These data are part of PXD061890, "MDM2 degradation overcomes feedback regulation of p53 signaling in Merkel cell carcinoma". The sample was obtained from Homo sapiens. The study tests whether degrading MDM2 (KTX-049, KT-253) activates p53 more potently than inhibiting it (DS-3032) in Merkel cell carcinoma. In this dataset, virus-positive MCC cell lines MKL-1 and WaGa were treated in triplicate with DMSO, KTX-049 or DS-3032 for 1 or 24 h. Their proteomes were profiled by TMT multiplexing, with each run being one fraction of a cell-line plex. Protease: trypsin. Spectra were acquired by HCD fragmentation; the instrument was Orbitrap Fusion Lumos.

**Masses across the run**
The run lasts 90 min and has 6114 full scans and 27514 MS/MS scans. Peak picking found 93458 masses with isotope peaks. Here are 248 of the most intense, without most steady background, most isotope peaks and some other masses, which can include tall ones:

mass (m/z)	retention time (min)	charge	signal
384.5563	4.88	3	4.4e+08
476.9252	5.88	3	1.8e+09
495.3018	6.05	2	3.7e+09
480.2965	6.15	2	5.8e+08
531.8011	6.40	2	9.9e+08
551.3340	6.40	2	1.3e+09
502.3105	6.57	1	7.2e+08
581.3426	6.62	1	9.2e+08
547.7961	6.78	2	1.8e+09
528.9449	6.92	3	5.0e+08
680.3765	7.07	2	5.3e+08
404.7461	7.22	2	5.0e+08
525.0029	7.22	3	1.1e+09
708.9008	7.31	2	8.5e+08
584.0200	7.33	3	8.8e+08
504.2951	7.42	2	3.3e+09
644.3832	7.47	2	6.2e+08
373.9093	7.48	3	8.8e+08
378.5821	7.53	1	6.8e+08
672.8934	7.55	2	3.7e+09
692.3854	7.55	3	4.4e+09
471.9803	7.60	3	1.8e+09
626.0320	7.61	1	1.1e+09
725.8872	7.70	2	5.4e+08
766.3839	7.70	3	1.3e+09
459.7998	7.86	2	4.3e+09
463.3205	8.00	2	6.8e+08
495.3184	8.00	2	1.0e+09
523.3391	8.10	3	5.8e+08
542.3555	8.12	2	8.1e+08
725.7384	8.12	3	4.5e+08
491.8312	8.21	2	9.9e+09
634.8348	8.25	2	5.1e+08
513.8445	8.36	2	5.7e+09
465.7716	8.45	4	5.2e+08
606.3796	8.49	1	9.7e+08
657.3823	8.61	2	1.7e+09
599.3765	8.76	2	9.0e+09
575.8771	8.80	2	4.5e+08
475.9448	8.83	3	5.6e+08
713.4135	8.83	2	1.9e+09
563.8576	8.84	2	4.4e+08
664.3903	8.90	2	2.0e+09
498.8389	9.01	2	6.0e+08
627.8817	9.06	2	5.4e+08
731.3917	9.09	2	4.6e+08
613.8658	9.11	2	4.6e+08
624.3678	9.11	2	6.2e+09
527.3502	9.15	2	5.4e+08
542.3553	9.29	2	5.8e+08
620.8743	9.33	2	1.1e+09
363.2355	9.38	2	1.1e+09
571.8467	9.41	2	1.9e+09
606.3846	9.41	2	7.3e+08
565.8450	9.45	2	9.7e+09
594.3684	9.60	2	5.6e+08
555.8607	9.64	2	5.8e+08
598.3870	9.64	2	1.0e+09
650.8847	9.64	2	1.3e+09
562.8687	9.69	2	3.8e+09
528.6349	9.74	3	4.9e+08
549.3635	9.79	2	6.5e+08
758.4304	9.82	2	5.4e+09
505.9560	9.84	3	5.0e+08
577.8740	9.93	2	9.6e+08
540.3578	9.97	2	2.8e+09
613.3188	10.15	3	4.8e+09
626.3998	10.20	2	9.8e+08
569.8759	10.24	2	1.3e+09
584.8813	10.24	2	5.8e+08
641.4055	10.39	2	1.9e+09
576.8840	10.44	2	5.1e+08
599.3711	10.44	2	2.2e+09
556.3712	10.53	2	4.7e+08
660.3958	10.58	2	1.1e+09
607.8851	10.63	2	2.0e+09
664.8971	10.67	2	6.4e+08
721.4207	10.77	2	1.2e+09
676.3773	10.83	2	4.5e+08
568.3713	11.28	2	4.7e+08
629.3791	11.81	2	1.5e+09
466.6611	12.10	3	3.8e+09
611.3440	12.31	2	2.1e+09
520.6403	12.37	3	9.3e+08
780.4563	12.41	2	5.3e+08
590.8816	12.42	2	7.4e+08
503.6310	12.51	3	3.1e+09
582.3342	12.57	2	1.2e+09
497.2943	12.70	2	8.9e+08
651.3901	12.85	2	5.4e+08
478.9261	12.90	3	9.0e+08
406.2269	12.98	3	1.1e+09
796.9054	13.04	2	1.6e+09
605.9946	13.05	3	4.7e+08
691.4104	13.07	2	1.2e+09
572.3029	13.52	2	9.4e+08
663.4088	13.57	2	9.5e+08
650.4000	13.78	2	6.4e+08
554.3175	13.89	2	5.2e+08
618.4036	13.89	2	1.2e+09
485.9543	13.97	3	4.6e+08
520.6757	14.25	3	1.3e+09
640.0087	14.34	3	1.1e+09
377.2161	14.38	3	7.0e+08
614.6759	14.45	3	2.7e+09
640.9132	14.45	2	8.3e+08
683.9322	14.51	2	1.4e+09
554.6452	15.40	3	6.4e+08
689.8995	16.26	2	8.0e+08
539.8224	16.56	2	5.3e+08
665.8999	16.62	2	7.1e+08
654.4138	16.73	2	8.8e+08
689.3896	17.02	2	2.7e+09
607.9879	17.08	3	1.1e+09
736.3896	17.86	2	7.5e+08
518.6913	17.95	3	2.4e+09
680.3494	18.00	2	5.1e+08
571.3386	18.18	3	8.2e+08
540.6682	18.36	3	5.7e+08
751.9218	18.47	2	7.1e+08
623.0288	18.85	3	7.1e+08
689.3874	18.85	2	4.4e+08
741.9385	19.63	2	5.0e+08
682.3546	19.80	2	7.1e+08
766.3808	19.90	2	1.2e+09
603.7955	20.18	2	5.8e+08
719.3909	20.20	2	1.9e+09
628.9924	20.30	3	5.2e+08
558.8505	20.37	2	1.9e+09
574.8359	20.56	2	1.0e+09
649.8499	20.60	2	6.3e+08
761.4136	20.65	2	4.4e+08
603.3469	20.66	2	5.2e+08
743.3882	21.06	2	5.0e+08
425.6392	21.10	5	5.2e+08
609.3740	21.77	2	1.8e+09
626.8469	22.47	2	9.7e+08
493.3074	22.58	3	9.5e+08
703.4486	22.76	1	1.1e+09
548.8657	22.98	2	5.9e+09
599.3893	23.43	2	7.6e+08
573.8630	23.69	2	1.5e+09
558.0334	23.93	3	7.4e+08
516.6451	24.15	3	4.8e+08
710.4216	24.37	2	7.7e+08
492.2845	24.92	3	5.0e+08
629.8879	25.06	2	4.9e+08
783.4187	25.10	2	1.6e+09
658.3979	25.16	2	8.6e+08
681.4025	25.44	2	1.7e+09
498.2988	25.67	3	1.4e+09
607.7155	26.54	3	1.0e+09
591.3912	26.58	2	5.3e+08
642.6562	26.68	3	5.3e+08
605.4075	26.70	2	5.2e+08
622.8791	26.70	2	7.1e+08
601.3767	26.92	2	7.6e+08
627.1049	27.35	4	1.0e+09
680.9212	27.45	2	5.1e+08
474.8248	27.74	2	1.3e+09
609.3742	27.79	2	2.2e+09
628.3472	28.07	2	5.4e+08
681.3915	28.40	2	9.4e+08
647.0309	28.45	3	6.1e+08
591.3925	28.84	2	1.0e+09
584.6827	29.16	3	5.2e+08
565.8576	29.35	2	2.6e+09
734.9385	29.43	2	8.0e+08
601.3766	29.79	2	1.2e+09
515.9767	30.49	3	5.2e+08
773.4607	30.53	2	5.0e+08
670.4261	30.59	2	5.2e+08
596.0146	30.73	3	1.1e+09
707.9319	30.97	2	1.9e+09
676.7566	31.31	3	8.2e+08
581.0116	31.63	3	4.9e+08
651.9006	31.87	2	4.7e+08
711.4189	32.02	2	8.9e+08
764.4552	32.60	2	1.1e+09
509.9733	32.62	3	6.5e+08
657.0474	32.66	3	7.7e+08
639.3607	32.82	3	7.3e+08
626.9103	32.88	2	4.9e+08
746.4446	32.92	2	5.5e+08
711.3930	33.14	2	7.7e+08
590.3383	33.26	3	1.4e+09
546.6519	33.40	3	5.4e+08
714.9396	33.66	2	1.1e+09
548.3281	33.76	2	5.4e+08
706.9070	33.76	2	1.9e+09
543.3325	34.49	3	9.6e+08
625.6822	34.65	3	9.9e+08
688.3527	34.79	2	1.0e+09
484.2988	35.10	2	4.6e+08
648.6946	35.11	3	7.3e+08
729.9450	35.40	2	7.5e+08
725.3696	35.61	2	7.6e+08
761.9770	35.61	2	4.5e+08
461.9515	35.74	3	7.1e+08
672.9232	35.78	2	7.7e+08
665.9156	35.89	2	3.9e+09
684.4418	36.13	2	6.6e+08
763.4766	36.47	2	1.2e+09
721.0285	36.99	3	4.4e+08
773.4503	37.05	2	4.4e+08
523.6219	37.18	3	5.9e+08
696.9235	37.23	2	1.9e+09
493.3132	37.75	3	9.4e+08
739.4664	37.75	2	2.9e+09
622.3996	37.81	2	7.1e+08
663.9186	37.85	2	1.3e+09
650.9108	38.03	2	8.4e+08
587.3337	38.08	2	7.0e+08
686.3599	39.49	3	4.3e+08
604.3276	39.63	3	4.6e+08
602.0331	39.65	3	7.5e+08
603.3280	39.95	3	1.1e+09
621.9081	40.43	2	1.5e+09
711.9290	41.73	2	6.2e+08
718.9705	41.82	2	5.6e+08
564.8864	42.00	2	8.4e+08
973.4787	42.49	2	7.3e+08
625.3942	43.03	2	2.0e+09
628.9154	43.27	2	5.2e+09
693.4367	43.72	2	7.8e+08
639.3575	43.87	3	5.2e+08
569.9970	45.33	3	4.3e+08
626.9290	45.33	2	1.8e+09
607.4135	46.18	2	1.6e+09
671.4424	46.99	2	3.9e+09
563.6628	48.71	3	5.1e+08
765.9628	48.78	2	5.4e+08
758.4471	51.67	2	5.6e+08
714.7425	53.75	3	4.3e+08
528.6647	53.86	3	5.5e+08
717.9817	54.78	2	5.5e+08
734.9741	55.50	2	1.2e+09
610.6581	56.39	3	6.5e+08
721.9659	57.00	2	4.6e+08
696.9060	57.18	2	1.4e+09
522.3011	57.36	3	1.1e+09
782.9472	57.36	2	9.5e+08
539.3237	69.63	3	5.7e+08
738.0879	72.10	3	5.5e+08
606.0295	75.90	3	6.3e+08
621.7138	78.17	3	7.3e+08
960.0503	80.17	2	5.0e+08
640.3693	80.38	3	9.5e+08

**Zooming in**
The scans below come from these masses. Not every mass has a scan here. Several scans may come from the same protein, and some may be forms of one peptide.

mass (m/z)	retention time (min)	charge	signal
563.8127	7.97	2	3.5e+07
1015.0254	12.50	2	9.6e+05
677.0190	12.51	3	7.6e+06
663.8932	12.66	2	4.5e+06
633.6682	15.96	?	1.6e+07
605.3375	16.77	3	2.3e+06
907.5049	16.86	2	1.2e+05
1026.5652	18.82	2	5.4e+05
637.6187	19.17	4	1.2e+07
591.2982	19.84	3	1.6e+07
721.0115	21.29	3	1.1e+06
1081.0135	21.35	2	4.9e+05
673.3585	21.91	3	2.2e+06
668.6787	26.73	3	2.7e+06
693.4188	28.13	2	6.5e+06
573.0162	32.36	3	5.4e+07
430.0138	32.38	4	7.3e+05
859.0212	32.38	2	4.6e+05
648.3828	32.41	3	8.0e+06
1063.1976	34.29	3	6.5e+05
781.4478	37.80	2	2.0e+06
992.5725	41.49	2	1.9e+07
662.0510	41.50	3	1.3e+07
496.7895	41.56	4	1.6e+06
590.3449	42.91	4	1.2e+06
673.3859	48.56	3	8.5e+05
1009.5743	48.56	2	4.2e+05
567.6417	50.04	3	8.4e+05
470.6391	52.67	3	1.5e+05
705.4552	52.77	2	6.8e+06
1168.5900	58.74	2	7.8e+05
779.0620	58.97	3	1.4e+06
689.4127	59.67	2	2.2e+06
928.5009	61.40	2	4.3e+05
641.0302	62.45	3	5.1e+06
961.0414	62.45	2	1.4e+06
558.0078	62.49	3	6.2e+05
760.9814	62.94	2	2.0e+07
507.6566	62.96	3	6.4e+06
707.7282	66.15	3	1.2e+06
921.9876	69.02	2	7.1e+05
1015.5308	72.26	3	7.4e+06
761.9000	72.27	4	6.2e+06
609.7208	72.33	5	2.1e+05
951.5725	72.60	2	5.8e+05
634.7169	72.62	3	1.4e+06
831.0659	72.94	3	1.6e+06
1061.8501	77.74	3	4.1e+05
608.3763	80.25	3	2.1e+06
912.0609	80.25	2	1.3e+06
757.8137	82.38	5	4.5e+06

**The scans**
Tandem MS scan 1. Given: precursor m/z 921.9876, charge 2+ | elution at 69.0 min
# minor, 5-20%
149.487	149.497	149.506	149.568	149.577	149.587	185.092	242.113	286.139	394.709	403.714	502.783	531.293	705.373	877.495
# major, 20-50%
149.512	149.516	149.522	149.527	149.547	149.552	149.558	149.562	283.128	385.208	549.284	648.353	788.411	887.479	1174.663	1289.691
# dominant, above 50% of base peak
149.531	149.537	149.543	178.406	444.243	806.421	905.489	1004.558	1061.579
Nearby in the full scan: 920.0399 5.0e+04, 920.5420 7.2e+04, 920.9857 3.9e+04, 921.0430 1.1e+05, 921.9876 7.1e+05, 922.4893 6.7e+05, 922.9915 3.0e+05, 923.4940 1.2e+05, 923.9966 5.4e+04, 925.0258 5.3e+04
Matched peaks: 283.128 = y2, 286.139 = int(GID), 385.208 = int(VGID), 549.284 = b2, 648.353 = b3, 705.373 = b4, 788.411 = b5-H2O, 806.421 = b5, 877.495 = a6, 887.479 = b6-H2O, 905.489 = b6, 1004.558 = b7, 1061.579 = b8, 1174.663 = b9, 1289.691 = b10
Likeliest peptide: [TMTpro]-EDVGTVVGIDLGTTY
Assignment confidence: 0.99
From: Endoplasmic reticulum chaperone BiP (HSPA5, P11021)

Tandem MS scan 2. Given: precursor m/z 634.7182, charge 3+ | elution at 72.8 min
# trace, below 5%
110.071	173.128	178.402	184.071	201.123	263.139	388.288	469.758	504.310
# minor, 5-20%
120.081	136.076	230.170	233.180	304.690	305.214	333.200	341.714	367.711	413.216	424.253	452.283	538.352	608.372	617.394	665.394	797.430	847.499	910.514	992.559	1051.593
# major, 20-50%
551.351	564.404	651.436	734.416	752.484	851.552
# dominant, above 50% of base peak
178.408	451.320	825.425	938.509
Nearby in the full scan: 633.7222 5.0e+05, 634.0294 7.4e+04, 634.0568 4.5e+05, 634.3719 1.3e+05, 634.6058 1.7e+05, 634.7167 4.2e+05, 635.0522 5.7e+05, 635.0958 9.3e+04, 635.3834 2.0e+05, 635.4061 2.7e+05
Matched peaks: 120.081 = imm(F), 173.128 = int(VT-CO), 201.123 = int(VT), 305.214 = cleaved tag, 451.320 = y1, 452.283 = b1, 551.351 = b2, 564.404 = y2, 608.372 = b3, 651.436 = y3, 665.394 = b4, 752.484 = y4, 797.430 = a5, 825.425 = b5, 851.552 = y5, 910.514 = a6, 938.509 = b6, 1051.593 = b7
Likeliest peptide: [TMTpro]-FVGGC[Carbamidomethyl]LIVTSIK[TMTpro]
Assignment confidence: 0.99
From: Lipopolysaccharide-responsive and beige-like anchor protein (LRBA, P50851)

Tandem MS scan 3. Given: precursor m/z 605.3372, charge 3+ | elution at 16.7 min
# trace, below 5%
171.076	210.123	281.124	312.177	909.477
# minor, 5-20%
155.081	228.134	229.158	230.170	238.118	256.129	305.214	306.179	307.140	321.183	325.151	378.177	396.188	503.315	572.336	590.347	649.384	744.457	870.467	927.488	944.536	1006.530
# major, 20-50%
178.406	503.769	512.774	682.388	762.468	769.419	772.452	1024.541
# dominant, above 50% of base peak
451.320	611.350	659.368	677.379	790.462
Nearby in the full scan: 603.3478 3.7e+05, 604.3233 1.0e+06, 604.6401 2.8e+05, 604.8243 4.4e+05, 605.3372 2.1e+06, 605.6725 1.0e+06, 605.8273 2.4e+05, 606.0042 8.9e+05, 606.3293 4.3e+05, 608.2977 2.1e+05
Matched peaks: 155.081 = int(PG), 238.118 = int(PGT-H2O), 256.129 = int(PGT), 305.214 = cleaved tag, 306.179 = y2(2+), 451.320 = y1, 503.315 = b2, 503.769 = y7-H2O(2+), 512.774 = y7(2+), 572.336 = b3-H2O, 590.347 = b3, 611.350 = y2, 649.384 = a4, 659.368 = b4-H2O, 677.379 = b4, 682.388 = y3, 762.468 = a5, 769.419 = y4, 772.452 = b5-H2O, 790.462 = b5, 870.467 = y5, 909.477 = y6-H2O, 927.488 = y6, 944.536 = b7, 1006.530 = y7-H2O, 1024.541 = y7
Likeliest peptide: [TMTpro]-PTSSLPGTSAC[Carbamidomethyl]K[TMTpro]
Assignment confidence: 0.99
From: Kinesin-like protein KIF18B (KIF18B, Q86Y91)

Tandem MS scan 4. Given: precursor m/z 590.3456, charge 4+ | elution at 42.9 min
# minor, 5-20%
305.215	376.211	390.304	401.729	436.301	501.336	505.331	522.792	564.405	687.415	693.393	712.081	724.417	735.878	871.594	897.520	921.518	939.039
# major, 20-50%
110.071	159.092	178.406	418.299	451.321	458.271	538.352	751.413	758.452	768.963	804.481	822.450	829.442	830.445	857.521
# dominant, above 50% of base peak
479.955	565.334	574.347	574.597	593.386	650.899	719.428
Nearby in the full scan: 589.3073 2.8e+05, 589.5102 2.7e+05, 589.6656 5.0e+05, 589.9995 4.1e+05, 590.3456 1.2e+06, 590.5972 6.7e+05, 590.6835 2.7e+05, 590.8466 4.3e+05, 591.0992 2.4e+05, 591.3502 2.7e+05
Matched peaks: 110.071 = imm(H), 159.092 = imm(W), 305.215 = cleaved tag, 390.304 = a1, 418.299 = b1, 436.301 = y5(2+), 451.321 = y1, 479.955 = y10(3+), 501.336 = b2-CH4SO, 564.405 = y2, 565.334 = b2, 574.347 = precursor-CH4SO(4+), 574.597 = precursor-CH4SO(4+) isotope, 593.386 = y8(2+), 650.899 = y9(2+), 687.415 = b3-CH4SO, 719.428 = y10(2+), 735.878 = b10-NH3(2+), 751.413 = b3, 758.452 = b4-CH4SO, 768.963 = y11(2+), 804.481 = y12(2+), 822.450 = b4, 857.521 = b5-CH4SO, 871.594 = y5, 897.520 = y13(2+), 921.518 = b5
Likeliest peptide: [TMTpro]-IM[Oxidation]WAVHN[Deamidated]GTRPPLIK[TMTpro]
Assignment confidence: 0.99
From: Mitogen-activated protein kinase kinase kinase 7 (MAP3K7, O43318)

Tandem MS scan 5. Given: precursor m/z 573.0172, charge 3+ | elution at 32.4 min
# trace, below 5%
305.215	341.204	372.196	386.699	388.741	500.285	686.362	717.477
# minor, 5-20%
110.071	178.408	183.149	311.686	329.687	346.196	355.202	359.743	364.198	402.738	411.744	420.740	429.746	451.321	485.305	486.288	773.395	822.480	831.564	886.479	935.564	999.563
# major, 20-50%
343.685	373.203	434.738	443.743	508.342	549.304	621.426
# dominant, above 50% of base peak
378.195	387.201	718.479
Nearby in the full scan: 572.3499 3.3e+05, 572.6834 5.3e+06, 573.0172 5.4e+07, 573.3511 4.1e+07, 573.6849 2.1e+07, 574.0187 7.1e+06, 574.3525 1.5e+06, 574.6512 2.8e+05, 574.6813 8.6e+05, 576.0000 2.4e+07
Matched peaks: 110.071 = imm(H), 305.215 = cleaved tag, 343.685 = b3(2+), 359.743 = y4(2+), 378.195 = b4-H2O(2+), 387.201 = b4(2+), 434.738 = b5-H2O(2+), 443.743 = b5(2+), 451.321 = y1, 485.305 = b2-CH4SO, 500.285 = b6(2+), 508.342 = y2, 549.304 = b2, 621.426 = y3, 686.362 = b3, 718.479 = y4, 773.395 = b4, 822.480 = b5-CH4SO, 831.564 = y5, 886.479 = b5, 935.564 = b6-CH4SO, 999.563 = b6
Likeliest peptide: [TMTpro]-PM[Oxidation]HSLIPLGK[TMTpro]
Assignment confidence: 0.95
From: Lipopolysaccharide-responsive and beige-like anchor protein (LRBA, P50851)

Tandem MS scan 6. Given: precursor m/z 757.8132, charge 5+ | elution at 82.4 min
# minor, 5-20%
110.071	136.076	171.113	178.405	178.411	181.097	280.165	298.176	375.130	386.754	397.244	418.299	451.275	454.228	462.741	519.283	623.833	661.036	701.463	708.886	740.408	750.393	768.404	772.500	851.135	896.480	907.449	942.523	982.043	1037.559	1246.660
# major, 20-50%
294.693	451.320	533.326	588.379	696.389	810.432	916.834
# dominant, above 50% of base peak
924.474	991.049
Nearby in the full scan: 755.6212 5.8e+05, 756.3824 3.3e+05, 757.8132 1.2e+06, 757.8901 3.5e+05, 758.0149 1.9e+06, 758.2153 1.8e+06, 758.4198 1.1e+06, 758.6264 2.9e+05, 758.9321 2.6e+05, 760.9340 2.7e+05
Matched peaks: 110.071 = imm(H), 136.076 = imm(Y), 171.113 = int(IG), 280.165 = int(PTV-H2O), 294.693 = y2(2+), 298.176 = int(PTV), 386.754 = y4(2+), 397.244 = int(PTVV), 418.299 = b1, 451.275 = y5(2+), 451.320 = y1, 533.326 = b2, 588.379 = y2, 623.833 = y8(2+), 661.036 = y16(3+), 696.389 = b3, 701.463 = y3, 708.886 = y10(2+), 772.500 = y4, 810.432 = b4, 896.480 = a5, 907.449 = b5-NH3, 916.834 = y23(3+), 924.474 = b5, 942.523 = y15(2+), 982.043 = y16-H2O(2+), 991.049 = y16(2+), 1037.559 = b6, 1246.660 = y8
Likeliest peptide: [TMTpro]-LDYNNIPTVVFSHPPIGTVGLTEDEAIHK[TMTpro]
Assignment confidence: 0.99
From: Glutathione reductase, mitochondrial (GSR, P00390)

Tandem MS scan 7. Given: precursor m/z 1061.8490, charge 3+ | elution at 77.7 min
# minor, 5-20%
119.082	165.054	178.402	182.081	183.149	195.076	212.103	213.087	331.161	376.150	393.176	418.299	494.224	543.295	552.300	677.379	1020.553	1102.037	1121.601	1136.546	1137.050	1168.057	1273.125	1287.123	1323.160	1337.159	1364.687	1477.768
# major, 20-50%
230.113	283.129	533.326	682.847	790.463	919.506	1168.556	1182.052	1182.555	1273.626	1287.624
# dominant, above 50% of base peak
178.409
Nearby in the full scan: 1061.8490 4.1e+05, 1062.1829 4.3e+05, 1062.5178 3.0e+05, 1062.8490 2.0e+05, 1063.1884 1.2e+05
Matched peaks: 182.081 = y1, 283.129 = y2, 331.161 = int(TQT), 393.176 = y3-H2O, 418.299 = b1, 494.224 = y4-H2O, 533.326 = b2, 677.379 = b4, 790.463 = b5, 919.506 = b6, 1020.553 = b7, 1102.037 = b18(2+), 1121.601 = b8, 1182.052 = b19(2+), 1182.555 = b19(2+) isotope, 1287.123 = b21(2+), 1287.624 = b21(2+) isotope, 1364.687 = b10, 1477.768 = b11
Likeliest peptide: [TMTpro]-LDGSLETTNEILDSASHDC[Carbamidomethyl]PLVTQTY
Assignment confidence: 0.99
From: WD repeat domain phosphoinositide-interacting protein 2 (WIPI2, Q9Y4P8)

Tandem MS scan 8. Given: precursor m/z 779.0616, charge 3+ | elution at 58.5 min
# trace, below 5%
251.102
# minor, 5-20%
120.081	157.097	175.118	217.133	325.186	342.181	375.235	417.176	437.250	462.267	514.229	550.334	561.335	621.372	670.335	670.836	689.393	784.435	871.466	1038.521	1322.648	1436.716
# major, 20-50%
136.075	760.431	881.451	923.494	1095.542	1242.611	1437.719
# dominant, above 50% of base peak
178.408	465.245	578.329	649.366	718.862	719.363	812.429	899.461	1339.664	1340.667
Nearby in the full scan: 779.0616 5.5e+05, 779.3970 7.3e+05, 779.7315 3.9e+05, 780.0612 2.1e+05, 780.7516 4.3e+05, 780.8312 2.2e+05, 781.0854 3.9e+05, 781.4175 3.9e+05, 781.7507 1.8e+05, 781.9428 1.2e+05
Matched peaks: 120.081 = imm(F), 136.075 = imm(Y), 175.118 = y1, 251.102 = int(YS), 342.181 = int(PPF), 375.235 = y3, 417.176 = int(PFGD), 437.250 = a1, 462.267 = y4, 465.245 = b1, 514.229 = int(PPFGD), 550.334 = a2, 561.335 = y5, 578.329 = b2, 621.372 = a3, 649.366 = b3, 670.335 = y12(2+), 670.836 = y12(2+) isotope, 689.393 = y6, 718.862 = y13(2+), 719.363 = y13(2+) isotope, 760.431 = y7, 784.435 = a4, 812.429 = b4, 871.466 = a5, 881.451 = b5-H2O, 899.461 = b5, 923.494 = y8, 1038.521 = y9, 1095.542 = y10, 1242.611 = y11, 1322.648 = y12-NH3, 1339.664 = y12, 1340.667 = y12 isotope, 1436.716 = y13, 1437.719 = y13 isotope
Likeliest peptide: [TMTpro]-C[Carbamidomethyl]IAYSPPFGDYAQVSSLR
Assignment confidence: 0.99
From: Ribonucleoprotein PTB-binding 2 (RAVER2, Q9HCJ3)

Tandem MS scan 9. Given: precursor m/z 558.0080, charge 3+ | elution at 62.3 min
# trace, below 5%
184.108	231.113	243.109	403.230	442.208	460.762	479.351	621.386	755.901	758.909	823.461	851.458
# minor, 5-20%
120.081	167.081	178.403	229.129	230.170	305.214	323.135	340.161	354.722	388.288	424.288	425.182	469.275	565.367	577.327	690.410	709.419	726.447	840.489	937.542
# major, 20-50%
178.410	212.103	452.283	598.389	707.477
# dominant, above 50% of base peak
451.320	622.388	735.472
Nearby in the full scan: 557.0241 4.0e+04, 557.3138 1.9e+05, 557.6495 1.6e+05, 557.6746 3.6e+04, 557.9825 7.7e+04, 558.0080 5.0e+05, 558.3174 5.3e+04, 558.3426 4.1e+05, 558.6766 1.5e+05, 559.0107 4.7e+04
Matched peaks: 120.081 = imm(F), 184.108 = int(PN-CO), 212.103 = int(PN), 243.109 = int(NQ), 305.214 = cleaved tag, 340.161 = int(PNQ), 424.288 = a1, 451.320 = y1, 452.283 = b1, 460.762 = y5-NH3(2+), 469.275 = y5(2+), 565.367 = b2, 598.389 = y2, 622.388 = b3, 707.477 = a4, 709.419 = y3-NH3, 726.447 = y3, 735.472 = b4, 823.461 = y4-NH3, 840.489 = y4, 937.542 = y5
Likeliest peptide: [TMTpro]-FIGIPNQFK[TMTpro]
Assignment confidence: 0.99
From: Cytoplasmic dynein 2 heavy chain 1 (DYNC2H1, Q8NCM8)

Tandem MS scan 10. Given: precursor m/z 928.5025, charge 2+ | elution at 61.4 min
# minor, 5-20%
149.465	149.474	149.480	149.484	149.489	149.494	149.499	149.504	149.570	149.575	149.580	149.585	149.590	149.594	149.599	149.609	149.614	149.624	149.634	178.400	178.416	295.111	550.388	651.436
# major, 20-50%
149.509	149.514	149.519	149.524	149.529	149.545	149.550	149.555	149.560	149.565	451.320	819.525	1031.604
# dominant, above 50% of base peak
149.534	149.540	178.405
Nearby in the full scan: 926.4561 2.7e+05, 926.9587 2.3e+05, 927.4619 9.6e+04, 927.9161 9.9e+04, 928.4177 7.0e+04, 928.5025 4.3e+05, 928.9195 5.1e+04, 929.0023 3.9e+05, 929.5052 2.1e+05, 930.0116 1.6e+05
Matched peaks: 451.320 = y1, 550.388 = y2, 651.436 = y3, 819.525 = y5, 1031.604 = y7
Likeliest peptide: VAVM[Oxidation]FNFPDPATVK[TMTpro]
Assignment confidence: 0.80
From: Lipopolysaccharide-responsive and beige-like anchor protein (LRBA, P50851), if the peptide is right

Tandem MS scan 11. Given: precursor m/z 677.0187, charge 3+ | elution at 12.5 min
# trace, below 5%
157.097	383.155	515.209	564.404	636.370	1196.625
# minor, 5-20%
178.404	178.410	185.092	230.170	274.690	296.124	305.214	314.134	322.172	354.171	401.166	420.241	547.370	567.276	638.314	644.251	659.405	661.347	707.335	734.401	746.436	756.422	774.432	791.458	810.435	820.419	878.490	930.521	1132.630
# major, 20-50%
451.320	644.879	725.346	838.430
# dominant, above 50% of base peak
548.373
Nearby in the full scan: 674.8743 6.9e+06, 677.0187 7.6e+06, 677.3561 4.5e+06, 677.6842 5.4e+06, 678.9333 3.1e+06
Matched peaks: 157.097 = int(PS-CO), 185.092 = int(PS), 274.690 = y2(2+), 296.124 = int(PSE-H2O), 305.214 = cleaved tag, 314.134 = int(PSE), 401.166 = int(PSES), 420.241 = b1, 451.320 = y1, 515.209 = int(PSESN), 548.373 = y2, 567.276 = b2, 638.314 = b3, 644.251 = int(PSESNE), 659.405 = y3-H2O, 661.347 = b4-CH4SO, 707.335 = b4-H2O, 725.346 = b4, 774.432 = y4-NH3, 791.458 = y4, 810.435 = a5, 820.419 = b5-H2O, 838.430 = b5, 878.490 = y5
Likeliest peptide: [TMTpro]-DM[Oxidation]ASLPSESNEPK[TMTpro]
Assignment confidence: 0.99
From: SEC23-interacting protein (SEC23IP, Q9Y6Y8)

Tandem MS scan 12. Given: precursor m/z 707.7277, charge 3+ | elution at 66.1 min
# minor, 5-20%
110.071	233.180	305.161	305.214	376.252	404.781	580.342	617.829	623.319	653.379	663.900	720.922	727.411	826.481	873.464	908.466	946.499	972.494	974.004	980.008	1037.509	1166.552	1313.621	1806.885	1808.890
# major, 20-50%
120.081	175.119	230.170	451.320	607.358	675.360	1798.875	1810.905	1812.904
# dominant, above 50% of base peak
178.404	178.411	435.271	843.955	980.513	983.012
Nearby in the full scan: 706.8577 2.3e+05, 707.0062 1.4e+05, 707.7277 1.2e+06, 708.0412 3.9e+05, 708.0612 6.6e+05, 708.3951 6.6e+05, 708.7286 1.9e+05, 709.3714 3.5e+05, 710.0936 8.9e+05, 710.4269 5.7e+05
Matched peaks: 120.081 = imm(F), 175.119 = y1, 305.161 = y2-NH3, 305.214 = cleaved tag, 376.252 = b1, 404.781 = b2(2+), 435.271 = y3, 607.358 = b5(2+), 663.900 = b6(2+), 720.922 = b7(2+), 843.955 = b9(2+), 873.464 = y11(2+), 908.466 = y7, 1037.509 = y8, 1166.552 = y9, 1313.621 = y10
Likeliest peptide: [TMTpro]-AK[TMTpro]FEELNMDLFR
Assignment confidence: 0.99
From: Endoplasmic reticulum chaperone BiP (HSPA5, P11021)

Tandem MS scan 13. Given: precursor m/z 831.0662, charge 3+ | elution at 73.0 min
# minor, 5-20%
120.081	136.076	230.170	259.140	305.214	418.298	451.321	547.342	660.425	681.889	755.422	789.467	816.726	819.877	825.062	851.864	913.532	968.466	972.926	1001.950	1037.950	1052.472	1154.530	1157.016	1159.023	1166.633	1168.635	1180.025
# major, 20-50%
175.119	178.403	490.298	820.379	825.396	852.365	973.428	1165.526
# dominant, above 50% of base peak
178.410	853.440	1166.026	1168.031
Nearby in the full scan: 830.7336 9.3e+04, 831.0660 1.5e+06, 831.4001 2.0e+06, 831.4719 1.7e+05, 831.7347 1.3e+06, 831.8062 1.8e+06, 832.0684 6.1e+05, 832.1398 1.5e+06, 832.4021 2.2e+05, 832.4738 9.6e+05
Matched peaks: 120.081 = imm(F), 136.076 = imm(Y), 175.119 = y1, 259.140 = y2-NH3, 305.214 = cleaved tag, 418.298 = b1, 490.298 = y4, 547.342 = b2, 660.425 = b3, 789.467 = b4, 825.062 = precursor-H2O(3+), 825.396 = precursor-NH3(3+), 851.864 = y14(2+), 852.365 = y14(2+) isotope, 853.440 = y7, 968.466 = y8, 972.926 = y16(2+), 973.428 = y16(2+) isotope, 1154.530 = y10
Likeliest peptide: [TMTpro]-IEIESFYEGEDFSETLTR and a sodium ion in place of a proton (+21.982 Da), position not fixed by the fragments
Assignment confidence: 0.90
From: Endoplasmic reticulum chaperone BiP (HSPA5, P11021)

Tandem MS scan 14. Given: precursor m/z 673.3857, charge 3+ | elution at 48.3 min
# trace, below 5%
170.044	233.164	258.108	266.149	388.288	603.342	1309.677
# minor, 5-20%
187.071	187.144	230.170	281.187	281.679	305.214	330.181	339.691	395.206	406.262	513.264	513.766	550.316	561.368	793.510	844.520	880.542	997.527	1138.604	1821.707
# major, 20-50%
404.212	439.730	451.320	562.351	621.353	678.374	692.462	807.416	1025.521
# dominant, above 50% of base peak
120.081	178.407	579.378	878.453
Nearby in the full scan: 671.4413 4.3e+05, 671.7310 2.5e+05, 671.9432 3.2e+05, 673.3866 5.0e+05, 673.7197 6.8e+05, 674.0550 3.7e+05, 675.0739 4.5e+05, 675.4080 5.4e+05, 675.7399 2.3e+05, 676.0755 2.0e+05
Matched peaks: 120.081 = imm(F), 187.071 = int(GE), 258.108 = int(AGE), 281.679 = y2-NH3(2+), 305.214 = cleaved tag, 406.262 = b1, 451.320 = y1, 550.316 = b3, 561.368 = y2-H2O, 562.351 = y2-NH3, 579.378 = y2, 603.342 = b4-H2O, 621.353 = b4, 678.374 = b5, 692.462 = y3, 793.510 = y4, 807.416 = b6, 878.453 = b7, 880.542 = y5, 997.527 = a8, 1025.521 = b8, 1138.604 = b9
Likeliest peptide: [TMTpro]-TGSAGEAFLSTIQK[TMTpro]
Assignment confidence: 0.99
From: Isoform 2 of AP-4 complex accessory subunit Tepsin (TEPSIN, Q96N21-2)

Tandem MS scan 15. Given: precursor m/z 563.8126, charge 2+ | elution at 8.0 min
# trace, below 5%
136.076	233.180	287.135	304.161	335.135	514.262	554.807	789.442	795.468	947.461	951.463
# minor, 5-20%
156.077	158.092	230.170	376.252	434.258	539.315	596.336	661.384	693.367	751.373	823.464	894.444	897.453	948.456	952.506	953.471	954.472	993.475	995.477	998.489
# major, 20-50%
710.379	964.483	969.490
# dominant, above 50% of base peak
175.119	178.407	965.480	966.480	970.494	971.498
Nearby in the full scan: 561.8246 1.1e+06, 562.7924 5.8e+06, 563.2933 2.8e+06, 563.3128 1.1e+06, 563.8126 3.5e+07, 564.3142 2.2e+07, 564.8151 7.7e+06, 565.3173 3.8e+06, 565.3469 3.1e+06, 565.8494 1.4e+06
Matched peaks: 136.076 = imm(Y), 158.092 = y1-NH3, 175.119 = y1, 287.135 = y2-NH3, 304.161 = y2, 335.135 = int(YGN), 376.252 = b1, 514.262 = y4-NH3, 539.315 = b2, 554.807 = precursor-H2O(2+), 596.336 = b3, 710.379 = b4, 751.373 = y6, 795.468 = a5, 823.464 = b5, 952.506 = b6
Likeliest peptide: [TMTpro]-AYGNIER
Assignment confidence: 0.99
From: Ribonucleoprotein PTB-binding 2 (RAVER2, Q9HCJ3)

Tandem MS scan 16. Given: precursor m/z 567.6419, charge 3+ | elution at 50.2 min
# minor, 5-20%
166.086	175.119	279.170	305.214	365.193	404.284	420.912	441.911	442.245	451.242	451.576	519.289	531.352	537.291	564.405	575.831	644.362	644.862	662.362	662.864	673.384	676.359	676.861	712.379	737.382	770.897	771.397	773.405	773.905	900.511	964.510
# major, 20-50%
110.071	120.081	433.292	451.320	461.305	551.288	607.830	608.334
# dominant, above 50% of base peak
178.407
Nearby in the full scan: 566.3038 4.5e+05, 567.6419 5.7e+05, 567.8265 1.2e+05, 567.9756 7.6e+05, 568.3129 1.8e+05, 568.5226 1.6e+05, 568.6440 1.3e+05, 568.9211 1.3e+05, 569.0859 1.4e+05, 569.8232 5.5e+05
Matched peaks: 110.071 = imm(H), 120.081 = imm(F), 166.086 = y1, 279.170 = y2, 305.214 = cleaved tag, 365.193 = int(INH), 404.284 = b1, 461.305 = b2, 551.288 = b7(2+), 607.830 = b8(2+), 608.334 = b3, 673.384 = b4-CH4SO, 676.359 = b9(2+), 737.382 = b4, 900.511 = b6-CH4SO, 964.510 = b6
Likeliest peptide: [TMTpro]-VGM[Oxidation]EINHLHALF
Assignment confidence: 0.99
From: SEC23-interacting protein (SEC23IP, Q9Y6Y8)

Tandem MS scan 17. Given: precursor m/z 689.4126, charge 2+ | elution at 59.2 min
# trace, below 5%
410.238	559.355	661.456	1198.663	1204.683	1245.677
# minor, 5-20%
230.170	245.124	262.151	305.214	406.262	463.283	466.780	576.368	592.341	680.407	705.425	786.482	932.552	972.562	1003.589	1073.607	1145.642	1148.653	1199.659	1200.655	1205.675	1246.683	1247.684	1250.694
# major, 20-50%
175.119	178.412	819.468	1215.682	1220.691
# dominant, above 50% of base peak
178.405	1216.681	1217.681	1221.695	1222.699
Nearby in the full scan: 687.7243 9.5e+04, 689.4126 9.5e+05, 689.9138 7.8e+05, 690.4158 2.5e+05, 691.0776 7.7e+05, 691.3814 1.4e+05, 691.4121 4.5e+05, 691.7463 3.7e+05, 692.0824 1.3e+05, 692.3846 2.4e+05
Matched peaks: 175.119 = y1, 245.124 = y2-NH3, 262.151 = y2, 305.214 = cleaved tag, 406.262 = b1, 559.355 = y5, 592.341 = b2, 680.407 = precursor-H2O(2+), 705.425 = b3, 786.482 = y7, 819.468 = b4, 932.552 = b5, 972.562 = y8, 1003.589 = b6
Likeliest peptide: [TMTpro]-TWLNIALSR
Assignment confidence: 0.99
From: Tonsoku-like protein (TONSL, Q96HA7)

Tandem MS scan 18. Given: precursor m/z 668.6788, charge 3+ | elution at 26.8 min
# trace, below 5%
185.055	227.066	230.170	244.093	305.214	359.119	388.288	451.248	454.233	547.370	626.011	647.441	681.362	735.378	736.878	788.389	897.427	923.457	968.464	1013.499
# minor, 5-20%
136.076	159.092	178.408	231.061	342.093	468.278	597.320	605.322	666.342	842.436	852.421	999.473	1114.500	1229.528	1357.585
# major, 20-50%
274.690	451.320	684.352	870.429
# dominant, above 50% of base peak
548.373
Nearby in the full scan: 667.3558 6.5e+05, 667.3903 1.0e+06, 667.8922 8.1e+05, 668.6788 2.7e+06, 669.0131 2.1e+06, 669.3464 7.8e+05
Matched peaks: 136.076 = imm(Y), 159.092 = imm(W), 231.061 = int(DD), 244.093 = int(DQ), 274.690 = y2(2+), 305.214 = cleaved tag, 359.119 = int(DDQ), 451.320 = y1, 468.278 = b1, 548.373 = y2, 597.320 = b2, 647.441 = y3, 666.342 = b3-H2O, 684.352 = b3, 842.436 = a4, 852.421 = b4-H2O, 870.429 = b4, 999.473 = b5, 1114.500 = b6, 1229.528 = b7, 1357.585 = b8
Likeliest peptide: [TMTpro]-YESWEDDQVPK[TMTpro]
Assignment confidence: 0.99
From: Lipopolysaccharide-responsive and beige-like anchor protein (LRBA, P50851)

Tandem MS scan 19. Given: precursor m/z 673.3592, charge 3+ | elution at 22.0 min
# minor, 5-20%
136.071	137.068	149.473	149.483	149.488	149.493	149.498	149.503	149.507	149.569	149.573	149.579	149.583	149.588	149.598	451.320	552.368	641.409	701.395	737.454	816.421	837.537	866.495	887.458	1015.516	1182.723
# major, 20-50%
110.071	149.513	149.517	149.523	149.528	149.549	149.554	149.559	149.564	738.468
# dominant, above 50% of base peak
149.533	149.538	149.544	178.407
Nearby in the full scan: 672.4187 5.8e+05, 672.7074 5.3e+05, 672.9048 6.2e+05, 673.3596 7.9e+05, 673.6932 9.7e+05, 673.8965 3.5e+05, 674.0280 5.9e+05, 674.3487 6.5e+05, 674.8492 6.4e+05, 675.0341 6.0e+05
Matched peaks: 110.071 = imm(H), 701.395 = y6, 737.454 = b4, 816.421 = y7, 866.495 = b5, 887.458 = y8, 1015.516 = y9
Likeliest peptide: [TMTpro]-YLVGEHQADLEVANR
Assignment confidence: 0.90
From: Protein fem-1 homolog A (FEM1A, Q9BSK4)

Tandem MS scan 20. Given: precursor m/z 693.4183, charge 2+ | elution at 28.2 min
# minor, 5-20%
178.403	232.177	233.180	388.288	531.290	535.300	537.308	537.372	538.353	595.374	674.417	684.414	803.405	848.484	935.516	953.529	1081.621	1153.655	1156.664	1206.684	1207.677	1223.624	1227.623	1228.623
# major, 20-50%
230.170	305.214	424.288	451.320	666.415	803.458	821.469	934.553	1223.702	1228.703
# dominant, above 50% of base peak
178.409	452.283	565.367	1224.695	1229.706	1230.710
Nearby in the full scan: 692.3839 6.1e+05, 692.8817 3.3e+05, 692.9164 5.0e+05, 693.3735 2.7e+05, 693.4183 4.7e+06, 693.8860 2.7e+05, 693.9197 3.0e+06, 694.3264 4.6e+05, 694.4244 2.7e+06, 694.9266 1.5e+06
Matched peaks: 305.214 = cleaved tag, 424.288 = a1, 451.320 = y1, 452.283 = b1, 537.372 = a2, 538.353 = y2, 565.367 = b2, 595.374 = y3, 666.415 = a3, 674.417 = y4-H2O, 684.414 = precursor-H2O(2+), 803.458 = y5-H2O, 821.469 = y5, 848.484 = b5, 934.553 = y6, 935.516 = b6
Likeliest peptide: [TMTpro]-FLEPGSK[TMTpro]
Assignment confidence: 0.98
From: Glutathione S-transferase A4 (GSTA4, O15217)

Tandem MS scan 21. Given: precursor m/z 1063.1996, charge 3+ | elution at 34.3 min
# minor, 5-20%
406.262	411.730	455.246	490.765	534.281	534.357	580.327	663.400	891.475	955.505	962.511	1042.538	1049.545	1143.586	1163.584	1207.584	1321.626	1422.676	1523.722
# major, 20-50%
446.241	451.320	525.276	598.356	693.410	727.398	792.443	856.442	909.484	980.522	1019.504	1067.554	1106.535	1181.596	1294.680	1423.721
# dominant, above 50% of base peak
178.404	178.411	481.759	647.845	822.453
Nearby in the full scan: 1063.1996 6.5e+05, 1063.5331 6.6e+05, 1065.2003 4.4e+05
Matched peaks: 406.262 = b1, 451.320 = y1, 534.357 = y2-CH4SO, 580.327 = b3, 598.356 = y2, 663.400 = y3-CH4SO, 693.410 = b4, 727.398 = y3, 792.443 = y4-CH4SO, 822.453 = b5, 856.442 = y4, 891.475 = b6-H2O, 909.484 = b6, 955.505 = y5-CH4SO, 962.511 = b7-H2O, 980.522 = b7, 1019.504 = y5, 1042.538 = y6-CH4SO, 1049.545 = b8-H2O, 1067.554 = b8, 1106.535 = y6, 1143.586 = y7-CH4SO, 1163.584 = b9-H2O, 1181.596 = b9, 1207.584 = y7, 1294.680 = b10, 1321.626 = y8, 1422.676 = y9, 1423.721 = b11, 1523.722 = y10
Likeliest peptide: [TMTpro]-TSSLESASNIELQTTNTSYEEM[Oxidation]K[TMTpro]
Assignment confidence: 0.99
From: Lipopolysaccharide-responsive and beige-like anchor protein (LRBA, P50851)

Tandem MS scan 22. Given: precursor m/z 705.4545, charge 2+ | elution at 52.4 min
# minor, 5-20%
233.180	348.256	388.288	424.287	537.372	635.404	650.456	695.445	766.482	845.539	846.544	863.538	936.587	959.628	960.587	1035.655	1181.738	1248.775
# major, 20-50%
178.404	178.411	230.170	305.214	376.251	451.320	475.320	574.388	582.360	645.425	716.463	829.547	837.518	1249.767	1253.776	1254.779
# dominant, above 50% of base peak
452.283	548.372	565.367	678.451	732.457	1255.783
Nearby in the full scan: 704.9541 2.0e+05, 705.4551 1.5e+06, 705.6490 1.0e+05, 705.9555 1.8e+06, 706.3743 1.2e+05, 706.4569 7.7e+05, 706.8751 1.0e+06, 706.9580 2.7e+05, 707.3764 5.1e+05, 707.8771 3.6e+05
Matched peaks: 305.214 = cleaved tag, 424.287 = a1, 451.320 = y1, 452.283 = b1, 537.372 = a2, 548.372 = y2, 565.367 = b2, 635.404 = y3, 650.456 = a3, 678.451 = b3, 732.457 = y4, 845.539 = y5
Likeliest peptide: [TMTpro]-FIIPSPK[TMTpro]
Assignment confidence: 0.99
From: Apolipoprotein B-100 (APOB, P04114)
Apparently also in the isolation window: [TMTpro]-AVVAALMK[TMTpro]/2 at m/z 705.96, with 475.320 = b2, 574.388 = b3, 582.360 = y2, 645.425 = b4, 695.445 = y3, 716.463 = b5, 766.482 = y4, 829.547 = b6, 837.518 = y5, 936.587 = y6, 960.587 = b7, 1035.655 = y7

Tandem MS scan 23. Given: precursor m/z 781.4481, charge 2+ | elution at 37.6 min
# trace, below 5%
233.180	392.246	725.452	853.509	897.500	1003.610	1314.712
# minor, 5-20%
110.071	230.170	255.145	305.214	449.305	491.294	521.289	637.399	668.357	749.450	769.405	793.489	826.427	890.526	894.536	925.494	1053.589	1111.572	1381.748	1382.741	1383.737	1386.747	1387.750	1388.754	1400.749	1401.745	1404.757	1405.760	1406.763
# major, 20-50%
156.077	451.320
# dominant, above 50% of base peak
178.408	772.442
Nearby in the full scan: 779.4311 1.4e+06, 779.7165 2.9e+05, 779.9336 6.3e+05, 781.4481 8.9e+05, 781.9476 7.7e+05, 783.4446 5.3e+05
Matched peaks: 305.214 = cleaved tag, 392.246 = b1, 451.320 = y1, 521.289 = b2, 637.399 = y2, 668.357 = b3, 769.405 = b4, 772.442 = precursor-H2O(2+), 793.489 = y4, 826.427 = b5, 894.536 = y5, 897.500 = a6, 925.494 = b6, 1111.572 = b7
Likeliest peptide: [TMTpro]-SEFTGVWK[TMTpro]
Assignment confidence: 0.99
From: Programmed cell death protein 6 (PDCD6, O75340)

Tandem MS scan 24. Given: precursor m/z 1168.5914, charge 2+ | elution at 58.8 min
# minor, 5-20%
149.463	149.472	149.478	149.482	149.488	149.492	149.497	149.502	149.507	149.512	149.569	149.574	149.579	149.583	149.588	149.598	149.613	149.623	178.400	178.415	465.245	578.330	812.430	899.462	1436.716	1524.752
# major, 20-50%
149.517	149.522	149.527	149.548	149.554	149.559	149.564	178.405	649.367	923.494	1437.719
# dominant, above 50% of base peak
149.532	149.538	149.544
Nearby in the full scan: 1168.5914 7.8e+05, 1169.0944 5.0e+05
Matched peaks: 465.245 = b1, 578.330 = b2, 649.367 = b3, 812.430 = b4, 899.462 = b5, 923.494 = y8, 1436.716 = y13, 1437.719 = y13 isotope
Likeliest peptide: [TMTpro]-C[Carbamidomethyl]IAYSPPFGDYAQVSSLR isolated at M+1
Assignment confidence: 0.90
From: Ribonucleoprotein PTB-binding 2 (RAVER2, Q9HCJ3)

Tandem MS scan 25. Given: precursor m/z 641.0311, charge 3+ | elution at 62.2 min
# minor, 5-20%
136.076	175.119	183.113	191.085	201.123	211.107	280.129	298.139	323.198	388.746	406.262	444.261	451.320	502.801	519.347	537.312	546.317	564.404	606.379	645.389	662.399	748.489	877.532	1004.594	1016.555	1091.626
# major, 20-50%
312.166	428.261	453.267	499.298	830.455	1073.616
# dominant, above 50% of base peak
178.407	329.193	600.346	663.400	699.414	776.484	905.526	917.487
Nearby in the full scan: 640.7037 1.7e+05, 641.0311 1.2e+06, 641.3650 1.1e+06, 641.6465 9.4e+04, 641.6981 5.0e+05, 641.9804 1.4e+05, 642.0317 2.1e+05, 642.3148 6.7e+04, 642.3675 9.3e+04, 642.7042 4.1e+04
Matched peaks: 175.119 = y1, 183.113 = int(LS-H2O), 201.123 = int(LS), 312.166 = y3-NH3, 329.193 = y3, 406.262 = b1, 428.261 = y4, 499.298 = y5, 519.347 = b2, 600.346 = y6, 606.379 = b3, 645.389 = b4-H2O, 663.400 = b4, 699.414 = y7, 748.489 = a5, 776.484 = b5, 830.455 = y8, 877.532 = a6, 905.526 = b6, 917.487 = y9, 1004.594 = b7, 1016.555 = y10, 1073.616 = b8-H2O, 1091.626 = b8
Likeliest peptide: [TMTpro]-TLSGLEVSMVTAVPGR
Assignment confidence: 0.99
From: Glutathione reductase, mitochondrial (GSR, P00390)

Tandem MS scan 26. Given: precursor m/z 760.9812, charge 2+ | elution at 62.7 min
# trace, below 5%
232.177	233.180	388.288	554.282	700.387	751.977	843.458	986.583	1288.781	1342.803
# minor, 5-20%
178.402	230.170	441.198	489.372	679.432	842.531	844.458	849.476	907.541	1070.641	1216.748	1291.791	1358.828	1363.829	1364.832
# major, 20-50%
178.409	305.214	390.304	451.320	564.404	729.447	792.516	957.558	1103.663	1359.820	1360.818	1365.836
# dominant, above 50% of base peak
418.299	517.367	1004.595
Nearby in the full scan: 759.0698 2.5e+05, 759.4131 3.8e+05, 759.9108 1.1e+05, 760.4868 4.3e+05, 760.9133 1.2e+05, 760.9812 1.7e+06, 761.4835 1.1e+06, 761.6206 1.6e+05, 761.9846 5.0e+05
Matched peaks: 305.214 = cleaved tag, 390.304 = a1, 418.299 = b1, 441.198 = int(PDLD), 451.320 = y1, 489.372 = a2, 517.367 = b2, 554.282 = int(PDLDL), 564.404 = y2, 679.432 = y3, 729.447 = b4, 751.977 = precursor-H2O(2+), 792.516 = y4, 842.531 = b5, 907.541 = y5, 957.558 = b6, 986.583 = y6-H2O, 1004.595 = y6, 1070.641 = b7, 1103.663 = y7
Likeliest peptide: [TMTpro]-IVPDLDLK[TMTpro]
Assignment confidence: 0.99
From: SEC23-interacting protein (SEC23IP, Q9Y6Y8)

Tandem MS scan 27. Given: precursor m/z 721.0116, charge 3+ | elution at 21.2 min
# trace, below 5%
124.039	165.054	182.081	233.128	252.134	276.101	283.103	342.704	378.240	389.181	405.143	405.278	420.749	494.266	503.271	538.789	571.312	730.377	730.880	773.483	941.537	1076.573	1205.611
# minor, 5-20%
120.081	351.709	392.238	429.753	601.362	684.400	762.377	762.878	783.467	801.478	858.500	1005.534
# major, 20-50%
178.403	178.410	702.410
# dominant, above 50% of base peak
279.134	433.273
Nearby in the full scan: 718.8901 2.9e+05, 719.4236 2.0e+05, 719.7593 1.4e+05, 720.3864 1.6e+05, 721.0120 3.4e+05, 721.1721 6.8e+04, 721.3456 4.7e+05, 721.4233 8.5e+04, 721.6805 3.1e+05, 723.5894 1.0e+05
Matched peaks: 120.081 = imm(F), 182.081 = y1, 276.101 = int(GM[Oxidation]A), 279.134 = y2, 389.181 = y3-H2O, 405.143 = int(GM[Oxidation]AE), 405.278 = a1, 433.273 = b1, 601.362 = b3, 684.400 = b4-H2O, 702.410 = b4, 773.483 = a5, 783.467 = b5-H2O, 801.478 = b5, 858.500 = b6, 941.537 = b7-CH4SO, 1005.534 = b7, 1076.573 = b8, 1205.611 = b9
Likeliest peptide: [TMTpro]-QPATVGM[Oxidation]AEGNFSGSQPY
Assignment confidence: 0.99
From: Ribonucleoprotein PTB-binding 2 (RAVER2, Q9HCJ3)

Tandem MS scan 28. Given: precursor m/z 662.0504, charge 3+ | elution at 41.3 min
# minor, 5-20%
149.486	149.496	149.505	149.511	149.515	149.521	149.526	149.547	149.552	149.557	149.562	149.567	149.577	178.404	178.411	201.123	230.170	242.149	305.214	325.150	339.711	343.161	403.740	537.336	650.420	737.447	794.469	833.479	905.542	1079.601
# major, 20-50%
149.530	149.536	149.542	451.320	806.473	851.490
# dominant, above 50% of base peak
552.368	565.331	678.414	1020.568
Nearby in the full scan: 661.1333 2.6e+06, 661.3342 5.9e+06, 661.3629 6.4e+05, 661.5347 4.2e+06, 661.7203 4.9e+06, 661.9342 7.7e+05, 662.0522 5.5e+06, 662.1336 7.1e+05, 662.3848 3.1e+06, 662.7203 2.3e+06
Matched peaks: 242.149 = int(IQ), 305.214 = cleaved tag, 343.161 = int(QVD), 451.320 = y1, 537.336 = a2, 552.368 = y2, 565.331 = b2, 650.420 = a3, 678.414 = b3, 737.447 = y4, 794.469 = y5, 806.473 = b4, 833.479 = y6-H2O, 851.490 = y6, 905.542 = b5, 1020.568 = b6, 1079.601 = y8
Likeliest peptide: [TMTpro]-PYIQVDIGGGQTK[TMTpro]
Assignment confidence: 0.99
From: Endoplasmic reticulum chaperone BiP (HSPA5, P11021)

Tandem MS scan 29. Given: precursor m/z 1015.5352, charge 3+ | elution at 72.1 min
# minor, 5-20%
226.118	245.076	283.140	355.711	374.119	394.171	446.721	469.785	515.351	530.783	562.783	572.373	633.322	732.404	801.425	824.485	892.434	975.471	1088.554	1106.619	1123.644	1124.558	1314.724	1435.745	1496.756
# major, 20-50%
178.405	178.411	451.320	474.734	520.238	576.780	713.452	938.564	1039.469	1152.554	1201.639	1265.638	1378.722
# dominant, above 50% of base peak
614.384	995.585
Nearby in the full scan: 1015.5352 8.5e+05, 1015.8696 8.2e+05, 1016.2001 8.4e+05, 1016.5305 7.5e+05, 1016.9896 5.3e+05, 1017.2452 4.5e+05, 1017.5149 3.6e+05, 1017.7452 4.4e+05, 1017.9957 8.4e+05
Matched peaks: 226.118 = int(PQ), 245.076 = int(DE), 283.140 = int(QGP), 374.119 = int(DEE), 451.320 = y1, 469.785 = y5(2+), 515.351 = b2, 572.373 = b3, 614.384 = y2, 713.452 = y3, 732.404 = b4, 824.485 = y4-NH3, 892.434 = b5, 938.564 = y5, 975.471 = b6-CH4SO, 995.585 = y6, 1039.469 = b6, 1088.554 = b7-CH4SO, 1106.619 = y7-NH3, 1123.644 = y7, 1124.558 = a7, 1152.554 = b7, 1201.639 = b8-CH4SO, 1265.638 = b8, 1314.724 = b9-CH4SO, 1378.722 = b9, 1435.745 = b10, 1496.756 = y10
Likeliest peptide: [TMTpro]-PLGC[Carbamidomethyl]C[Carbamidomethyl]M[Oxidation]ILIGIDEEQGPQVYK[TMTpro]
Assignment confidence: 0.99
From: Proteasome subunit alpha type-6 (PSMA6, P60900)

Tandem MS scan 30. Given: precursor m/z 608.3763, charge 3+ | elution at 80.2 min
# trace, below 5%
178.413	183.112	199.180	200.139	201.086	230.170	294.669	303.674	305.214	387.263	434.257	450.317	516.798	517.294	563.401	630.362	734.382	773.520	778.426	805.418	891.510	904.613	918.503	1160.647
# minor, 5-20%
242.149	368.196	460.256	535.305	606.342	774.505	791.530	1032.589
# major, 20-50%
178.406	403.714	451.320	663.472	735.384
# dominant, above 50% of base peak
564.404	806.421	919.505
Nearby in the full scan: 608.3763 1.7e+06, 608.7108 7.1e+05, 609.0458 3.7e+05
Matched peaks: 201.086 = int(AE), 242.149 = int(LQ), 305.214 = cleaved tag, 434.257 = b1, 451.320 = y1, 517.294 = b2-H2O, 535.305 = b2, 564.404 = y2, 606.342 = b3, 663.472 = y3, 735.384 = b4, 773.520 = y4-H2O, 774.505 = y4-NH3, 778.426 = a5, 791.530 = y4, 806.421 = b5, 891.510 = a6, 904.613 = y5, 919.505 = b6, 1032.589 = b7, 1160.647 = b8
Likeliest peptide: [TMTpro]-ETAEALLQVLK[TMTpro]
Assignment confidence: 0.99
From: Methylenetetrahydrofolate reductase (NADPH) (MTHFR, P42898)

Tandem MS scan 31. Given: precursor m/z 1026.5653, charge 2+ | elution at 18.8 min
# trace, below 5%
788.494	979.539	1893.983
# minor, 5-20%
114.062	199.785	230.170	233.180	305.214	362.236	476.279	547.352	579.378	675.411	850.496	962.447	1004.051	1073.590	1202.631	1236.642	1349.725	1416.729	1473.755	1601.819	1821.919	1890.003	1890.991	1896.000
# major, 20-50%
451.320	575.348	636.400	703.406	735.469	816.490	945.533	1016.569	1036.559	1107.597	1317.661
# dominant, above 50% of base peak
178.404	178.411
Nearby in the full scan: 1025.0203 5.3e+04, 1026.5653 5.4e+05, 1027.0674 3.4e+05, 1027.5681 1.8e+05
Matched peaks: 305.214 = cleaved tag, 362.236 = b1, 451.320 = y1, 476.279 = b2, 547.352 = a3, 575.348 = b3, 579.378 = y2, 636.400 = y3, 675.411 = a4, 703.406 = b4, 735.469 = y4, 788.494 = a5, 816.490 = b5, 850.496 = y5, 945.533 = b6, 979.539 = y6, 1016.569 = b7, 1036.559 = y7, 1073.590 = b8, 1107.597 = y8, 1202.631 = b9, 1236.642 = y9, 1317.661 = b10, 1349.725 = y10, 1416.729 = b11, 1473.755 = b12, 1601.819 = b13
Likeliest peptide: [TMTpro]-GNVQLEAGEDVGQK[TMTpro]
Assignment confidence: 0.99
From: Inositol-trisphosphate 3-kinase A (ITPKA, P23677)

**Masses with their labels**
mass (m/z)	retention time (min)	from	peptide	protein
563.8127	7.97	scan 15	[TMTpro]-AYGNIER	RAVER2
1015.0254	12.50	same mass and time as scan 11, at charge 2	[TMTpro]-DM[Oxidation]ASLPSESNEPK[TMTpro]	SEC23IP
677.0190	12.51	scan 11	[TMTpro]-DM[Oxidation]ASLPSESNEPK[TMTpro]	SEC23IP
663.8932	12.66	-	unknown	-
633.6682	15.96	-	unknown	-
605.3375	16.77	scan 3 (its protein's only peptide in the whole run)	[TMTpro]-PTSSLPGTSAC[Carbamidomethyl]K[TMTpro]	KIF18B (rests on one peptide)
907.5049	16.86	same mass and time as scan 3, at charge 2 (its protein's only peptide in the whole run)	[TMTpro]-PTSSLPGTSAC[Carbamidomethyl]K[TMTpro]	KIF18B (rests on one peptide)
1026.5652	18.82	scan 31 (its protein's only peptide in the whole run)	[TMTpro]-GNVQLEAGEDVGQK[TMTpro]	ITPKA (rests on one peptide)
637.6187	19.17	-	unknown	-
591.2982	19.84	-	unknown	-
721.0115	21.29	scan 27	[TMTpro]-QPATVGM[Oxidation]AEGNFSGSQPY	RAVER2
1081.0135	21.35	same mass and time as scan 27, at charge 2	[TMTpro]-QPATVGM[Oxidation]AEGNFSGSQPY	RAVER2
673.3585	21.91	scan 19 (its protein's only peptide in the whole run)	[TMTpro]-YLVGEHQADLEVANR	FEM1A (rests on one peptide)
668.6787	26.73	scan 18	[TMTpro]-YESWEDDQVPK[TMTpro]	LRBA
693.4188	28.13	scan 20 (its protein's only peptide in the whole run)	[TMTpro]-FLEPGSK[TMTpro]	GSTA4 (rests on one peptide)
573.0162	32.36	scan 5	[TMTpro]-PM[Oxidation]HSLIPLGK[TMTpro]	LRBA
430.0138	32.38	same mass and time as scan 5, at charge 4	[TMTpro]-PM[Oxidation]HSLIPLGK[TMTpro]	LRBA
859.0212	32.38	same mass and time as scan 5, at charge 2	[TMTpro]-PM[Oxidation]HSLIPLGK[TMTpro]	LRBA
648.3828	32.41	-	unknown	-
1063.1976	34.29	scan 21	[TMTpro]-TSSLESASNIELQTTNTSYEEM[Oxidation]K[TMTpro]	LRBA
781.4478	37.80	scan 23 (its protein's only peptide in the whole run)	[TMTpro]-SEFTGVWK[TMTpro]	PDCD6 (rests on one peptide)
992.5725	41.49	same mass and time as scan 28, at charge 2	[TMTpro]-PYIQVDIGGGQTK[TMTpro]	HSPA5
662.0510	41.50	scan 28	[TMTpro]-PYIQVDIGGGQTK[TMTpro]	HSPA5
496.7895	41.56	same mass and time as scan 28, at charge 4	[TMTpro]-PYIQVDIGGGQTK[TMTpro]	HSPA5
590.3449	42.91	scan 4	[TMTpro]-IM[Oxidation]WAVHN[Deamidated]GTRPPLIK[TMTpro]	MAP3K7
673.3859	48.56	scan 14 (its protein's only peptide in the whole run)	[TMTpro]-TGSAGEAFLSTIQK[TMTpro]	TEPSIN (rests on one peptide)
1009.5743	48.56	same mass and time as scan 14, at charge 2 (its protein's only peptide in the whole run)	[TMTpro]-TGSAGEAFLSTIQK[TMTpro]	TEPSIN (rests on one peptide)
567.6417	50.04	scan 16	[TMTpro]-VGM[Oxidation]EINHLHALF	SEC23IP
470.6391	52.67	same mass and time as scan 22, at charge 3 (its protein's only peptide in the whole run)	[TMTpro]-FIIPSPK[TMTpro]	APOB (rests on one peptide)
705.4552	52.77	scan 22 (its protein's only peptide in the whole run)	[TMTpro]-FIIPSPK[TMTpro]	APOB (rests on one peptide)
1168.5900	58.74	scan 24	[TMTpro]-C[Carbamidomethyl]IAYSPPFGDYAQVSSLR isolated at M+1	RAVER2
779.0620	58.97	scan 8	[TMTpro]-C[Carbamidomethyl]IAYSPPFGDYAQVSSLR	RAVER2
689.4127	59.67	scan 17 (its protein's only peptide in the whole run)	[TMTpro]-TWLNIALSR	TONSL (rests on one peptide)
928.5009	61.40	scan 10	VAVM[Oxidation]FNFPDPATVK[TMTpro] (uncertain)	LRBA, if the peptide is right
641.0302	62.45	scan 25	[TMTpro]-TLSGLEVSMVTAVPGR	GSR
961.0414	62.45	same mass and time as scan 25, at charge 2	[TMTpro]-TLSGLEVSMVTAVPGR	GSR
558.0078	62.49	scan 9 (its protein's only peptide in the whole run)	[TMTpro]-FIGIPNQFK[TMTpro]	DYNC2H1 (rests on one peptide)
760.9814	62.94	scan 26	[TMTpro]-IVPDLDLK[TMTpro]	SEC23IP
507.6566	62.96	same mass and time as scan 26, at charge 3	[TMTpro]-IVPDLDLK[TMTpro]	SEC23IP
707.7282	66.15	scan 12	[TMTpro]-AK[TMTpro]FEELNMDLFR	HSPA5
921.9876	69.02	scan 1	[TMTpro]-EDVGTVVGIDLGTTY	HSPA5
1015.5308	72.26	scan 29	[TMTpro]-PLGC[Carbamidomethyl]C[Carbamidomethyl]M[Oxidation]ILIGIDEEQGPQVYK[TMTpro]	PSMA6
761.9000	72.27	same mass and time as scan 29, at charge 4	[TMTpro]-PLGC[Carbamidomethyl]C[Carbamidomethyl]M[Oxidation]ILIGIDEEQGPQVYK[TMTpro]	PSMA6
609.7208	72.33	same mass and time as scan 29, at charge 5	[TMTpro]-PLGC[Carbamidomethyl]C[Carbamidomethyl]M[Oxidation]ILIGIDEEQGPQVYK[TMTpro]	PSMA6
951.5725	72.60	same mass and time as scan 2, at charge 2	[TMTpro]-FVGGC[Carbamidomethyl]LIVTSIK[TMTpro]	LRBA
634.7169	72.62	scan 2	[TMTpro]-FVGGC[Carbamidomethyl]LIVTSIK[TMTpro]	LRBA
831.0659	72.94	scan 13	[TMTpro]-IEIESFYEGEDFSETLTR, carrying a sodium ion in place of a proton (+21.982 Da) at an undetermined site	HSPA5
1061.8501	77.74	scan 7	[TMTpro]-LDGSLETTNEILDSASHDC[Carbamidomethyl]PLVTQTY	WIPI2
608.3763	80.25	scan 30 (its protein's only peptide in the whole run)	[TMTpro]-ETAEALLQVLK[TMTpro]	MTHFR (rests on one peptide)
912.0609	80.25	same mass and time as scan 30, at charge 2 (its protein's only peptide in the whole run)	[TMTpro]-ETAEALLQVLK[TMTpro]	MTHFR (rests on one peptide)
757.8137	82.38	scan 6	[TMTpro]-LDYNNIPTVVFSHPPIGTVGLTEDEAIHK[TMTpro]	GSR

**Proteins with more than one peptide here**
- Scans 1, 12, 13 and 28: 4 peptides of Endoplasmic reticulum chaperone BiP (HSPA5, P11021). These scans cover residues 25-39, 126-138 and 307-336 of its 654 residues.
- Scans 2, 5, 18 and 21: 4 peptides of Lipopolysaccharide-responsive and beige-like anchor protein (LRBA, P50851). These scans cover residues 269-280, 998-1020, 1474-1483 and 2288-2298 of its 2863 residues. Scan 10 may belong here too.
- Scans 6 and 25: 2 peptides of Glutathione reductase, mitochondrial (GSR, P00390). These scans cover residues 301-316 and 406-434 of its 522 residues.
- Scans 8, 15, 24 and 27: 3 peptides of Ribonucleoprotein PTB-binding 2 (RAVER2, Q9HCJ3). These scans cover residues 164-170, 511-528 and 631-648 of its 691 residues.
- Scans 11, 16 and 26: 3 peptides of SEC23-interacting protein (SEC23IP, Q9Y6Y8). These scans cover residues 555-566, 734-746 and 835-842 of its 1000 residues.